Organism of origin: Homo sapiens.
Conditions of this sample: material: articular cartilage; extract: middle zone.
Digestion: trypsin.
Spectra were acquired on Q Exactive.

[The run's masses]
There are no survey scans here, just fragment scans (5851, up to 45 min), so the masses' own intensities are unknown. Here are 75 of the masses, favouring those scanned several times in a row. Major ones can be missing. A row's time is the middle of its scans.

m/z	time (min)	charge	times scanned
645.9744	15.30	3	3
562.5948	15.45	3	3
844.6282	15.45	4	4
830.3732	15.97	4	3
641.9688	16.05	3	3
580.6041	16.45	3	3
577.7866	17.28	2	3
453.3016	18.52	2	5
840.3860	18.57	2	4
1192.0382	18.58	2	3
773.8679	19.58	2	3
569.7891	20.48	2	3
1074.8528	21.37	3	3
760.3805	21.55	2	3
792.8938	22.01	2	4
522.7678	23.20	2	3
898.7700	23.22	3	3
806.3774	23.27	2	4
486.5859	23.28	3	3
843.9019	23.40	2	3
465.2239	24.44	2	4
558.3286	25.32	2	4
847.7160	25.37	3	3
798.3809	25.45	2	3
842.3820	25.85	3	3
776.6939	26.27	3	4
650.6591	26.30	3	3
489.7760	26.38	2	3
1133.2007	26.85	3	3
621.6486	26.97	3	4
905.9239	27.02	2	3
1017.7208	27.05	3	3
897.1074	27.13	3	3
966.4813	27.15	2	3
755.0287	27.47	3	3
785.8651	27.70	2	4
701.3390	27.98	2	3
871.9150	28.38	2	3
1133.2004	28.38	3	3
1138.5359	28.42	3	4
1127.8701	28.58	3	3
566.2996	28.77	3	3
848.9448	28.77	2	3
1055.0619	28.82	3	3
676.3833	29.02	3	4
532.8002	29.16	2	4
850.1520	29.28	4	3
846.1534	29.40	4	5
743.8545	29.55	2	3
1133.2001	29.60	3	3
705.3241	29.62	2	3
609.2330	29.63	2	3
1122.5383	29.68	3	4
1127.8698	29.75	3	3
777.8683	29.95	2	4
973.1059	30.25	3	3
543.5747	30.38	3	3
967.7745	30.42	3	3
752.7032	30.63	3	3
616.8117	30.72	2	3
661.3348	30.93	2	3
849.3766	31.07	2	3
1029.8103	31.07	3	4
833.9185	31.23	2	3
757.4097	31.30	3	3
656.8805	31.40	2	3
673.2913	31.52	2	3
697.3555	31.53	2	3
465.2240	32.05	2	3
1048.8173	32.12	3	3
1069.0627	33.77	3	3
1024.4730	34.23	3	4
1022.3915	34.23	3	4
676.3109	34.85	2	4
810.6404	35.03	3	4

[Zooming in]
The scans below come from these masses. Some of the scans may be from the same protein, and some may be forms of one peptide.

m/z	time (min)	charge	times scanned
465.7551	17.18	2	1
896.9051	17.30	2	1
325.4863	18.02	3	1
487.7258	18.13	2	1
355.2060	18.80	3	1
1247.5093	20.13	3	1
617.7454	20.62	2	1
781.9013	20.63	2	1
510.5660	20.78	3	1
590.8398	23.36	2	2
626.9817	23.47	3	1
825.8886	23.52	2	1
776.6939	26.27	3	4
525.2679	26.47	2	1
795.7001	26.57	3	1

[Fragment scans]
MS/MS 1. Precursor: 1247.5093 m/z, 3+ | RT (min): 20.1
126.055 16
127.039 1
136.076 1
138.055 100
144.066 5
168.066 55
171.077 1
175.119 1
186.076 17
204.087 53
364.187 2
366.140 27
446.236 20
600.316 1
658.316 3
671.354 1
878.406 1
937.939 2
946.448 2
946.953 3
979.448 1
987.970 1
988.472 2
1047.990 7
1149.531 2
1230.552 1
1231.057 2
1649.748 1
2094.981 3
Annotated peaks: {"175.12": "y1", "446.24": "y4", "658.32": "y6", "878.41": "y8", "979.45": "y9", "364.19": "b3", "600.32": "b5", "671.35": "b6", "138.06": "HexNAc fragment oxonium", "144.07": "HexNAc fragment oxonium", "168.07": "HexNAc-2H2O oxonium", "186.08": "HexNAc-H2O oxonium", "204.09": "HexNAc oxonium", "366.14": "HexHexNAc oxonium", "946.45": "Y0++", "1047.99": "Y1++", "1149.53": "Y2++", "1230.55": "Y3++", "2094.98": "Y1", "136.08": "imm. Y", "946.95": "Y0++ isotope", "1231.06": "Y3++ isotope"}
Candidate peptides:
  TVYVHANQTGYPDPSSR, glycosylated (about 1849 Da of glycan, composition uncertain) (highly likely, 90%)

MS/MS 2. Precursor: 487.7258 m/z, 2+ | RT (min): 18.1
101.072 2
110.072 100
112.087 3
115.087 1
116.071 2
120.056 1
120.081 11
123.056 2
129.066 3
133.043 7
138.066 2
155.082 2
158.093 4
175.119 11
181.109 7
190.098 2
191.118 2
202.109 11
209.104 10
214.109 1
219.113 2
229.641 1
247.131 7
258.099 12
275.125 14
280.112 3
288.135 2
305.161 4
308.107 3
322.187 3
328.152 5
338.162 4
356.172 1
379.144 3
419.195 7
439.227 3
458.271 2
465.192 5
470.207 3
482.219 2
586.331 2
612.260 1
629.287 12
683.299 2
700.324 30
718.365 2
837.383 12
Annotated peaks: {"175.12": "y1", "322.19": "y2", "482.22": "y3", "629.29": "y4", "700.32": "y5", "837.38": "y6", "419.20": "y6++", "275.13": "b2", "158.09": "y1-NH3", "305.16": "y2-NH3", "465.19": "y3-NH3", "612.26": "y4-NH3", "683.30": "y5-NH3", "328.15": "b3-H2O", "247.13": "a2", "181.11": "int HA-CO", "191.12": "int AF-CO", "209.10": "int HA", "219.11": "int AF", "280.11": "int FC[Carbamidomethyl]-CO", "308.11": "int FC[Carbamidomethyl]", "356.17": "int HAF", "379.14": "int AFC[Carbamidomethyl]", "110.07": "imm. H", "112.09": "imm. R-NH3", "120.08": "imm. F", "133.04": "imm. C(cam)"}
Candidate peptides:
  HHAFC[Carbamidomethyl]FR (almost certain, 99%)

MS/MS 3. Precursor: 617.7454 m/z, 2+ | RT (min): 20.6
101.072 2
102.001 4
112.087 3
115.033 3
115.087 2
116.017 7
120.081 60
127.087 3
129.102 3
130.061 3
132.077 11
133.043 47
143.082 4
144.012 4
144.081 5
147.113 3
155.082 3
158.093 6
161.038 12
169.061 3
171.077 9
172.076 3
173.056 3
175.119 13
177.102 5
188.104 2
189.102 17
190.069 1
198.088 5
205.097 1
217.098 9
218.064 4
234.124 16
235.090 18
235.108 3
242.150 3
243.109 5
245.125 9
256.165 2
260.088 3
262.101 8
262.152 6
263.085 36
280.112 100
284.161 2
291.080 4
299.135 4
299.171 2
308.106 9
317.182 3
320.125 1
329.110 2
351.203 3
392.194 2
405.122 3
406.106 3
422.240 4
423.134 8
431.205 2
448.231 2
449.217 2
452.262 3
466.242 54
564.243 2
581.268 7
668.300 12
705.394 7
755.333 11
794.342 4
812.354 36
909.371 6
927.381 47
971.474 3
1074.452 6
Annotated peaks: {"175.12": "y1", "262.15": "y2", "466.24": "y4", "581.27": "y5", "668.30": "y6", "755.33": "y7", "812.35": "y8", "927.38": "y9", "1074.45": "y10", "308.11": "b2", "423.13": "b3", "158.09": "y1-NH3", "245.13": "y2-NH3", "392.19": "y3-NH3", "448.23": "y4-H2O", "449.22": "y4-NH3", "564.24": "y5-NH3", "794.34": "y8-H2O", "909.37": "y9-H2O", "405.12": "b3-H2O", "133.04": "a1", "280.11": "a2", "173.06": "int DG", "177.10": "int GF-CO", "205.10": "int GF", "217.10": "int FS-H2O", "235.11": "int FS", "260.09": "int DGS", "320.13": "int FDG", "112.09": "imm. R-NH3", "120.08": "imm. F"}
Candidate peptides:
  C[Carbamidomethyl]FDGSSDGFSR (almost certain, 99%)

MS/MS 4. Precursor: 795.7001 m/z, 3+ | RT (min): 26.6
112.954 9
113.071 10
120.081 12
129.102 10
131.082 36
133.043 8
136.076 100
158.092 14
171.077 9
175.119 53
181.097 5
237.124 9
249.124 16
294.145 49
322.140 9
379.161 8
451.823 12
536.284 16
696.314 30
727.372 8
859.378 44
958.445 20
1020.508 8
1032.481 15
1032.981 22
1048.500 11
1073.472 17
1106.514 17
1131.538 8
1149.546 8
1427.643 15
Annotated peaks: {"175.12": "y1", "536.28": "y4", "696.31": "y5", "859.38": "y6", "958.45": "y7", "1073.47": "y8", "1032.48": "y17++", "322.14": "b2", "379.16": "b3", "1048.50": "b9", "1149.55": "b10", "1427.64": "b12", "158.09": "y1-NH3", "1131.54": "b10-H2O", "131.08": "a1", "294.15": "a2", "1020.51": "a9", "120.08": "imm. F", "133.04": "imm. C(cam)", "136.08": "imm. Y", "1032.98": "y17++ isotope"}
Candidate peptides:
  [Carbamidomethyl]-TYGVRPSTETYDVYC[Carbamidomethyl]FVDR (more likely than not, 70%)

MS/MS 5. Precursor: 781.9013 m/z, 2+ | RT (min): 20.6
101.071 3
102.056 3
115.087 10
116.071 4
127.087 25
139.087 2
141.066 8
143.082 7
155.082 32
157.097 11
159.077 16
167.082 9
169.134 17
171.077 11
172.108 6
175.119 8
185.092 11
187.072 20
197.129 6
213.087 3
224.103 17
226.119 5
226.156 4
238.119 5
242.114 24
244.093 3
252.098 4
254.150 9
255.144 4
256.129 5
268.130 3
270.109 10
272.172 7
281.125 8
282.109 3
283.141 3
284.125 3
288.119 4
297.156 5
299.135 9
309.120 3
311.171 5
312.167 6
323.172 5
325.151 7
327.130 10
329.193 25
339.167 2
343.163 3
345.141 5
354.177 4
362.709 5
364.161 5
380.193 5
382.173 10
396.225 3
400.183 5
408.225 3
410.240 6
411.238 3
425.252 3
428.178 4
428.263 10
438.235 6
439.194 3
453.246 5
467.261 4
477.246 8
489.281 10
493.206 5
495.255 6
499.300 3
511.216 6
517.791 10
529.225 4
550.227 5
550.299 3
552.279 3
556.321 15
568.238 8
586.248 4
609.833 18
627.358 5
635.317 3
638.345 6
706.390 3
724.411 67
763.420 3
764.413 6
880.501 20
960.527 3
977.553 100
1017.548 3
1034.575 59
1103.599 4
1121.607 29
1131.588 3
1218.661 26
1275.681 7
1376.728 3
Annotated peaks: {"175.12": "y1", "272.17": "y2", "329.19": "y3", "428.26": "y4", "499.30": "y5", "556.32": "y6", "627.36": "y7", "724.41": "y8", "880.50": "y10", "977.55": "y11", "489.28": "y11++", "1034.58": "y12", "517.79": "y12++", "1121.61": "y13", "1218.66": "y14", "609.83": "y14++", "1275.68": "y15", "638.35": "y15++", "1376.73": "y16", "187.07": "b2", "288.12": "b3", "345.14": "b4", "529.23": "b6", "586.25": "b7", "255.14": "y2-NH3", "312.17": "y3-NH3", "411.24": "y4-NH3", "764.41": "y9-NH3", "960.53": "y11-NH3", "1017.55": "y12-NH3", "1103.60": "y13-H2O", "270.11": "b3-H2O", "327.13": "b4-H2O", "511.22": "b6-H2O", "568.24": "b7-H2O", "159.08": "a2", "127.09": "int GP-CO", "155.08": "int GP", "157.10": "int VG", "167.08": "int PS-H2O", "169.13": "int PV-CO", "185.09": "int PS", "197.13": "int PV", "224.10": "int GPS-H2O", "226.12": "int GPA", "238.12": "int TGP-H2O", "242.11": "int GPS", "254.15": "int GPV", "256.13": "int TGP", "283.14": "int GPAG", "297.16": "int PAGA", "299.14": "int GPSG", "311.17": "int GPVG", "339.17": "int PSGP", "343.16": "int TGPS", "396.23": "int PAGAV", "438.24": "int PSGPV", "453.25": "int PAGAVG", "495.26": "int PSGPVG", "102.06": "imm. E"}
Candidate peptides:
  GETGPSGPVGPAGAVGPR (almost certain, 99%)

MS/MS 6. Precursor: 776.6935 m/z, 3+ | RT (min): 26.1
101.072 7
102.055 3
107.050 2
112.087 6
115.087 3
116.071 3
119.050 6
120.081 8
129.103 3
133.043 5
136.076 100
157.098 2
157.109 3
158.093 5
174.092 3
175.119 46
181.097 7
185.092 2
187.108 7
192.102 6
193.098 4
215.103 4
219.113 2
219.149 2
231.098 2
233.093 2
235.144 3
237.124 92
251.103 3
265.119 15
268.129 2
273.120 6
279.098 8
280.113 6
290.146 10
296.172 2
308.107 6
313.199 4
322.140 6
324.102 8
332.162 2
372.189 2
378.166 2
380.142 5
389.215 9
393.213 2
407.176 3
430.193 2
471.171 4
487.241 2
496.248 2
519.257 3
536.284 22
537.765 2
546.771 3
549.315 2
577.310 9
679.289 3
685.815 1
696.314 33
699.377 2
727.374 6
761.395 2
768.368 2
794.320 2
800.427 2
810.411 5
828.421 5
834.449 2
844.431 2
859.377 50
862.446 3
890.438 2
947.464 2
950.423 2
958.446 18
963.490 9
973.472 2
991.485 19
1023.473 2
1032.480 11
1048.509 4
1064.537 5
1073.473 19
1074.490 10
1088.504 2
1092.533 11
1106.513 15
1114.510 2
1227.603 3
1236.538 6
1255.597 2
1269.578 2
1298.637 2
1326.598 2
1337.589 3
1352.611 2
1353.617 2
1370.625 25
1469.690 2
Annotated peaks: {"175.12": "y1", "290.15": "y2", "389.22": "y3", "536.28": "y4", "696.31": "y5", "859.38": "y6", "430.19": "y6++", "958.45": "y7", "1073.47": "y8", "1236.54": "y9", "1337.59": "y10", "1032.48": "y17++", "265.12": "b2", "322.14": "b3", "577.31": "b5", "761.40": "b7", "862.45": "b8", "991.49": "b9", "496.25": "b9++", "1092.53": "b10", "546.77": "b10++", "1255.60": "b11", "1370.63": "b12", "685.82": "b12++", "1469.69": "b13", "157.11": "y1-H2O", "158.09": "y1-NH3", "273.12": "y2-NH3", "372.19": "y3-NH3", "519.26": "y4-NH3", "679.29": "y5-NH3", "1023.47": "y17-H2O++", "844.43": "b8-H2O", "973.47": "b9-H2O", "487.24": "b9-H2O++", "537.77": "b10-H2O++", "1352.61": "b12-H2O", "237.12": "a2", "549.32": "a5", "834.45": "a8", "963.49": "a9", "1064.54": "a10", "1227.60": "a11", "129.10": "int GV-CO", "157.10": "int GV", "185.09": "int PS", "187.11": "int DV-CO", "215.10": "int DV", "231.10": "int TE", "251.10": "int YD-CO", "279.10": "int YD", "280.11": "int C[Carbamidomethyl]F-CO", "308.11": "int C[Carbamidomethyl]F", "313.20": "int GVR", "324.10": "int YC[Carbamidomethyl]", "378.17": "int YDV", "407.18": "int C[Carbamidomethyl]FV", "471.17": "int YC[Carbamidomethyl]F", "102.06": "imm. E", "112.09": "imm. R-NH3", "120.08": "imm. F", "133.04": "imm. C(cam)", "136.08": "imm. Y", "1353.62": "b12-H2O isotope"}
Candidate peptides:
  TYGVRPSTETYDVYC[Carbamidomethyl]FVDR (almost certain, 99%)

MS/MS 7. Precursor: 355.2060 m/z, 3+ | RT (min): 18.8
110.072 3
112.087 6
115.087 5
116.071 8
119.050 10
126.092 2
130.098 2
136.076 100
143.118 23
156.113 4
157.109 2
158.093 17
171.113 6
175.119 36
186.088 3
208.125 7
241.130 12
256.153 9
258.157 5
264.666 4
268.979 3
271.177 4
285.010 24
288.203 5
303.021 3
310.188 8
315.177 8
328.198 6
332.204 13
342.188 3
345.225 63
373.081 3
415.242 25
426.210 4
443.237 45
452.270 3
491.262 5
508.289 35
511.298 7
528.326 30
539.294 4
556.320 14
Annotated peaks: {"175.12": "y1", "288.20": "y2", "345.23": "y3", "508.29": "y4", "258.16": "b2", "315.18": "b3", "158.09": "b3++", "443.24": "b4", "556.32": "b5", "157.11": "y1-H2O", "271.18": "y2-NH3", "328.20": "y3-NH3", "491.26": "y4-NH3", "241.13": "b2-NH3", "426.21": "b4-NH3", "539.29": "b5-NH3", "415.24": "a4", "528.33": "a5", "143.12": "int GL-CO", "171.11": "int GL", "186.09": "int GQ", "342.19": "int RGQ", "112.09": "imm. R-NH3", "136.08": "imm. Y"}
Candidate peptides:
  TRGQLYGLR (almost certain, 99%)

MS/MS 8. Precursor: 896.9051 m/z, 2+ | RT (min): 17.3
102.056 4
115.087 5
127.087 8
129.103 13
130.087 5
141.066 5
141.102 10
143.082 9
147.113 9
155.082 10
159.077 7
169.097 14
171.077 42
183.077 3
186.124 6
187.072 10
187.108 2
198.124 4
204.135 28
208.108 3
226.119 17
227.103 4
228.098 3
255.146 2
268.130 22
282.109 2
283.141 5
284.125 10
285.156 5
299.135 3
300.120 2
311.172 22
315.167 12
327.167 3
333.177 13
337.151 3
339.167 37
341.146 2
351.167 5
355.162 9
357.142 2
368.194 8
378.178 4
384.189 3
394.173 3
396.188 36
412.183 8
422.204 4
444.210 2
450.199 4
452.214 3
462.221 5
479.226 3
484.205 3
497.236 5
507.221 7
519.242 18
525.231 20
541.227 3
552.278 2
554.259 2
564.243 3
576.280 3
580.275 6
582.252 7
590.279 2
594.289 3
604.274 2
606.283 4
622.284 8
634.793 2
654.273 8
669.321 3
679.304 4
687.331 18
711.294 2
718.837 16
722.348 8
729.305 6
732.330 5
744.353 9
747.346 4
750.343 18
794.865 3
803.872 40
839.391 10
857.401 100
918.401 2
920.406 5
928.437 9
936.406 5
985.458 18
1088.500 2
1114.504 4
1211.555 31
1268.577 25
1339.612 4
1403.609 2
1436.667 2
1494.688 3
Annotated peaks: {"147.11": "y1", "204.14": "y2", "333.18": "y3", "462.22": "y4", "519.24": "y5", "857.40": "y9", "803.87": "y18++", "187.07": "b2", "284.13": "b3", "341.15": "b4", "936.41": "b11", "129.10": "y1-H2O", "130.09": "y1-NH3", "186.12": "y2-H2O", "187.11": "y2-NH3", "315.17": "y3-H2O", "444.21": "y4-H2O", "839.39": "y9-H2O", "497.24": "y11-H2O++", "794.87": "y18-H2O++", "918.40": "b11-H2O", "159.08": "a2", "226.12": "int AGP", "299.14": "int GPSG", "339.17": "int PGPS", "355.16": "int AGPQ[Deamidated]", "396.19": "int PGPSG", "525.23": "int PGPSGE", "102.06": "imm. E"}
Candidate peptides:
  GEPGSAGPQ[Deamidated]GPPGPSGEEGK (more likely than not, 70%)
  GEPGASGPQ[Deamidated]GPPGPSGEEGK (less likely, 20%)
These differ by one swap of neighbours.

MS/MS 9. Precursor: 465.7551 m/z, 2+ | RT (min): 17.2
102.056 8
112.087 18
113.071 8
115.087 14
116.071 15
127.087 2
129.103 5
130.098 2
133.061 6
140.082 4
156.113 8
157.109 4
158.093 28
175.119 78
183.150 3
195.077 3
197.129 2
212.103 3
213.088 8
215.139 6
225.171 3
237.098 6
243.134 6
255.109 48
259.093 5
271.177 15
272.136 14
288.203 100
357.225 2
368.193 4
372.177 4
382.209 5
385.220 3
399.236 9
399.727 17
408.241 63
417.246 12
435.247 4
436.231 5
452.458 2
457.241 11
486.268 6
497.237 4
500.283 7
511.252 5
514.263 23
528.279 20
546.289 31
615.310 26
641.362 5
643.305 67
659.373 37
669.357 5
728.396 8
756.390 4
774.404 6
Annotated peaks: {"175.12": "y1", "288.20": "y2", "417.25": "y3", "546.29": "y4", "659.37": "y5", "408.24": "y6++", "272.14": "b2", "385.22": "b3", "514.26": "b4", "643.31": "b5", "756.39": "b6", "157.11": "y1-H2O", "158.09": "y1-NH3", "271.18": "y2-NH3", "399.24": "y3-H2O", "528.28": "y4-H2O", "641.36": "y5-H2O", "399.73": "y6-NH3++", "255.11": "b2-NH3", "368.19": "b3-NH3", "497.24": "b4-NH3", "357.23": "a3", "486.27": "a4", "615.31": "a5", "728.40": "a6", "457.24": "p-NH3++", "215.14": "int IE-CO", "243.13": "int IE", "259.09": "int EE", "372.18": "int IEE", "102.06": "imm. E", "112.09": "imm. R-NH3"}
Candidate peptides:
  DRIEEIR (almost certain, 99%)

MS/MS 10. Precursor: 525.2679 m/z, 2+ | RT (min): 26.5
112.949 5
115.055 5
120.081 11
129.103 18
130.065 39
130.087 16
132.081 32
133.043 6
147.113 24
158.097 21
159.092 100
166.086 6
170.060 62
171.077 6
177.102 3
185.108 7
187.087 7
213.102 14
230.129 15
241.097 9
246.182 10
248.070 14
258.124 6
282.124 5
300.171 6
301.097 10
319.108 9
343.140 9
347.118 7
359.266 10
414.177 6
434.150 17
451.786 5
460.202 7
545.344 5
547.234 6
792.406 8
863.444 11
Annotated peaks: {"147.11": "y1", "246.18": "y2", "359.27": "y3", "545.34": "y4", "792.41": "y6", "863.44": "y7", "258.12": "b2", "129.10": "y1-H2O", "130.09": "y1-NH3", "230.13": "a2", "301.10": "int ASC[Carbamidomethyl]-H2O", "319.11": "int ASC[Carbamidomethyl]", "434.15": "int SC[Carbamidomethyl]W", "460.20": "int C[Carbamidomethyl]WL", "547.23": "int SC[Carbamidomethyl]WL", "133.04": "imm. C(cam)", "159.09": "imm. W"}
Candidate peptides:
  WASC[Carbamidomethyl]WLVK (almost certain, 99%)

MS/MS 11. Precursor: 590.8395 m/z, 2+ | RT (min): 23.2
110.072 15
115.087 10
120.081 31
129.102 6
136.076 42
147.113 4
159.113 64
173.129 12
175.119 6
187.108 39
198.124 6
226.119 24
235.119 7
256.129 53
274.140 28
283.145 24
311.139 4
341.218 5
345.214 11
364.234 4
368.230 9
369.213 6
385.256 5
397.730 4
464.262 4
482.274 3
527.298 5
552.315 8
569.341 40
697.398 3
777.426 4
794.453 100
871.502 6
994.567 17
Annotated peaks: {"175.12": "y1", "385.26": "y3", "569.34": "y5", "697.40": "y6", "794.45": "y7", "397.73": "y7++", "994.57": "y9", "187.11": "b2", "274.14": "b3", "368.23": "y3-NH3", "552.32": "y5-NH3", "777.43": "y7-NH3", "256.13": "b3-H2O", "369.21": "b4-H2O", "159.11": "a2", "198.12": "int PQ-CO", "226.12": "int PQ"}
Candidate peptides:
  SVSIPQPSPLR (almost certain, 99%)

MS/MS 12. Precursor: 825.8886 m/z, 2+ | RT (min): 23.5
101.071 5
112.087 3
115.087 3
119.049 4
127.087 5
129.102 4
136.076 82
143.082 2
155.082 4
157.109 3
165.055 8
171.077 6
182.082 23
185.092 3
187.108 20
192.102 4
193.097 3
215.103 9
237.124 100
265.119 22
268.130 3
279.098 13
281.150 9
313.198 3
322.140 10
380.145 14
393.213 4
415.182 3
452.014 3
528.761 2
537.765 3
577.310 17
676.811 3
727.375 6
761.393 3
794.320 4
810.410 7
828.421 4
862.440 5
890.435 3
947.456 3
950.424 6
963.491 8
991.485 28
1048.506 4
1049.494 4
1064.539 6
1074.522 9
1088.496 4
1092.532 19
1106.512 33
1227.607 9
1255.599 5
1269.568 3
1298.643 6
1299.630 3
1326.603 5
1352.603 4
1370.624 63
Relative to scan 6, the neutral mass is about 677.30 Da lighter. The peaks in common include that scan's b3, b5, b7, b8, b9, b10, b11 and b12. Moved by the same mass: that scan's y6 to 182.08 (y1 here), y7 to 281.15 (y2 here).
Annotated peaks: {"182.08": "y1", "281.15": "y2", "265.12": "b2", "322.14": "b3", "577.31": "b5", "761.39": "b7", "862.44": "b8", "991.49": "b9", "1092.53": "b10", "1255.60": "b11", "1370.62": "b12", "1074.52": "b10-H2O", "537.77": "b10-H2O++", "1352.60": "b12-H2O", "676.81": "b12-H2O++", "237.12": "a2", "963.49": "a9", "1064.54": "a10", "1227.61": "a11", "185.09": "int PS", "187.11": "int DV-CO", "215.10": "int DV", "279.10": "int YD", "313.20": "int GVR", "380.15": "int TYD", "415.18": "int PSTE", "112.09": "imm. R-NH3", "136.08": "imm. Y"}
Candidate peptides:
  TYGVRPSTETYDVY (almost certain, 99%)

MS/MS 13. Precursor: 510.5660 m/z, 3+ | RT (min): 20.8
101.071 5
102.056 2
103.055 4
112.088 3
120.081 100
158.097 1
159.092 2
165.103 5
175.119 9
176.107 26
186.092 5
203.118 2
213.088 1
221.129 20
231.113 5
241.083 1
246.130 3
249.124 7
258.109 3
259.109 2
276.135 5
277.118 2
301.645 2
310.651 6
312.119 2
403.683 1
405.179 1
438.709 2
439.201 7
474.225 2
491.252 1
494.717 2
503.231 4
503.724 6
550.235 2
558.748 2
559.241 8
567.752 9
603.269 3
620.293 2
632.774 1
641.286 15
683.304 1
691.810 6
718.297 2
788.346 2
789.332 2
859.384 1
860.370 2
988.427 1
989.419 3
Annotated peaks: {"175.12": "y1", "491.25": "y3", "246.13": "y3++", "620.29": "y4", "310.65": "y4++", "403.68": "y6++", "439.20": "y7++", "503.72": "y8++", "567.75": "y9++", "641.29": "y10++", "691.81": "y11++", "249.12": "b2", "474.23": "y3-NH3", "603.27": "y4-NH3", "301.65": "y4-H2O++", "718.30": "y5-NH3", "788.35": "y6-H2O", "789.33": "y6-NH3", "859.38": "y7-H2O", "860.37": "y7-NH3", "988.43": "y8-H2O", "989.42": "y8-NH3", "494.72": "y8-H2O++", "558.75": "y9-H2O++", "559.24": "y9-NH3++", "632.77": "y10-NH3++", "683.30": "y11-NH3++", "231.11": "b2-H2O", "221.13": "a2", "258.11": "int QE", "276.14": "int FQ", "405.18": "int FQE", "101.07": "imm. Q", "102.06": "imm. E", "112.09": "imm. R-NH3", "120.08": "imm. F"}
Candidate peptides:
  FTFQEAAN[Deamidated]EC[Carbamidomethyl]RR (almost certain, 99%)

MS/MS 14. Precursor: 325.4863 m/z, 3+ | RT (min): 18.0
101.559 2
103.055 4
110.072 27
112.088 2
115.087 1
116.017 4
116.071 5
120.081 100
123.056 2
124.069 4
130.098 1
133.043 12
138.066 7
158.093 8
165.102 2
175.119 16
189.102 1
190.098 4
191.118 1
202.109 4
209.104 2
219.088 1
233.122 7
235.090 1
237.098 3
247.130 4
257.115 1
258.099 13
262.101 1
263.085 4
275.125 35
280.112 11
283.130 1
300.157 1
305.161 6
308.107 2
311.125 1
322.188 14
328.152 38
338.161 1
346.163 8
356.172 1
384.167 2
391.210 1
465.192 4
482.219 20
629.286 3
Same neutral mass as scan 2, in a different charge state and at about the same time. The peaks in common include scan 2's b2, y1, y2, y3 and y4.
Annotated peaks: {"175.12": "y1", "322.19": "y2", "482.22": "y3", "629.29": "y4", "275.13": "b2", "138.07": "b2++", "346.16": "b3", "158.09": "y1-NH3", "305.16": "y2-NH3", "465.19": "y3-NH3", "257.12": "b2-H2O", "328.15": "b3-H2O", "247.13": "a2", "209.10": "int HA", "280.11": "int FC[Carbamidomethyl]-CO", "308.11": "int FC[Carbamidomethyl]", "356.17": "int HAF", "110.07": "imm. H", "112.09": "imm. R-NH3", "120.08": "imm. F", "133.04": "imm. C(cam)"}
Candidate peptides:
  HHAFC[Carbamidomethyl]FR (almost certain, 98%)

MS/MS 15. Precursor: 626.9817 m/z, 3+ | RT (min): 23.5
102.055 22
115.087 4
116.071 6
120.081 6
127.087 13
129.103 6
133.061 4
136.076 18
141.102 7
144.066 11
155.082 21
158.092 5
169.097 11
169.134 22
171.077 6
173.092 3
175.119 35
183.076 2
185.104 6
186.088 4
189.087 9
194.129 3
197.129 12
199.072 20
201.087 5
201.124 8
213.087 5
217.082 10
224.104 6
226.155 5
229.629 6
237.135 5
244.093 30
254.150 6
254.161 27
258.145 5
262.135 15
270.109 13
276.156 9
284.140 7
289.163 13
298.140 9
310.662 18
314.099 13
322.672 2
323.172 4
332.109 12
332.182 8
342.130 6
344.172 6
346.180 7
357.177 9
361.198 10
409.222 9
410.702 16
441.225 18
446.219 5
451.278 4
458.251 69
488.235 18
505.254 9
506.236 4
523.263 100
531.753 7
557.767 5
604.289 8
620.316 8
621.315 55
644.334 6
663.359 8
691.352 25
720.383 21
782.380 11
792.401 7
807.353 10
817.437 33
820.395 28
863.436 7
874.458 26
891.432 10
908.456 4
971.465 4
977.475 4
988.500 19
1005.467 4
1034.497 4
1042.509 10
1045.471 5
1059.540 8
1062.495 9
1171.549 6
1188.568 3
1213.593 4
Annotated peaks: {"175.12": "y1", "361.20": "y2", "458.25": "y3", "229.63": "y3++", "621.32": "y4", "720.38": "y5", "817.44": "y6", "409.22": "y6++", "874.46": "y7", "988.50": "y8", "1059.54": "y9", "254.16": "b2", "523.26": "b5", "262.14": "b5++", "620.32": "b6", "310.66": "b6++", "691.35": "b7", "346.18": "b7++", "820.40": "b8", "410.70": "b8++", "891.43": "b9", "446.22": "b9++", "1005.47": "b10", "1062.50": "b11", "531.75": "b11++", "158.09": "y1-NH3", "344.17": "y2-NH3", "441.23": "y3-NH3", "604.29": "y4-NH3", "971.47": "y8-NH3", "1042.51": "y9-NH3", "1171.55": "y10-NH3", "237.14": "b2-NH3", "505.25": "b5-H2O", "506.24": "b5-NH3", "1045.47": "b11-NH3", "663.36": "a7", "792.40": "a8", "863.44": "a9", "977.48": "a10", "1034.50": "a11", "127.09": "int PG-CO", "141.10": "int PA-CO", "155.08": "int PG", "169.10": "int PA", "169.13": "int PV-CO", "173.09": "int AE-CO", "183.08": "int AE-H2O", "186.09": "int AN", "197.13": "int PV", "201.09": "int AE", "213.09": "int DP", "254.15": "int GPV", "270.11": "int PGD", "284.14": "int PW", "298.14": "int PAE", "102.06": "imm. E", "136.08": "imm. Y"}
Candidate peptides:
  PRPGDPAEANGPVYPWR (almost certain, 99%)

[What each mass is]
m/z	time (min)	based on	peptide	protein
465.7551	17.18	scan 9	DRIEEIR	OGN (or a close relative)
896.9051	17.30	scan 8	GEPGSAGPQ[Deamidated]GPPGPSGEEGK (uncertain)	COL1A2, if the peptide is right
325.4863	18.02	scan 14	HHAFC[Carbamidomethyl]FR	ACAN
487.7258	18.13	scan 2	HHAFC[Carbamidomethyl]FR	ACAN
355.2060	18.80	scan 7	TRGQLYGLR	CILP2
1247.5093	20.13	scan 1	TVYVHANQTGYPDPSSR with an N-glycan of about 1849 Da, composition not settled	ACAN
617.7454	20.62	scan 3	C[Carbamidomethyl]FDGSSDGFSR	CILP2
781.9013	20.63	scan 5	GETGPSGPVGPAGAVGPR	COL1A2
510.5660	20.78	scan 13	FTFQEAAN[Deamidated]EC[Carbamidomethyl]RR	ACAN
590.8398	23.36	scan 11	SVSIPQPSPLR	ACAN
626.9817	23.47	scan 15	PRPGDPAEANGPVYPWR	CILP2
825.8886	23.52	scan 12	TYGVRPSTETYDVY	ACAN
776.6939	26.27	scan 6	TYGVRPSTETYDVYC[Carbamidomethyl]FVDR	ACAN
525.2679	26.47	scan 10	WASC[Carbamidomethyl]WLVK	ITIH6
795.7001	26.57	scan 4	[Carbamidomethyl]-TYGVRPSTETYDVYC[Carbamidomethyl]FVDR (uncertain)	ACAN, if the peptide is right

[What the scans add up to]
- Scans 1, 2, 6, 11, 12, 13 and 14: 6 peptides of Aggrecan core protein (ACAN, P16112). These scans cover residues 30-40, 264-275, 327-343, 557-575 and 669-675 of its 2530 residues. Scan 4 may belong here too.
- Scans 3, 7 and 15: 3 peptides of Cartilage intermediate layer protein 2 (CILP2, Q8IUL8). These scans cover residues 866-882, 965-973 and 1080-1090 of its 1156 residues.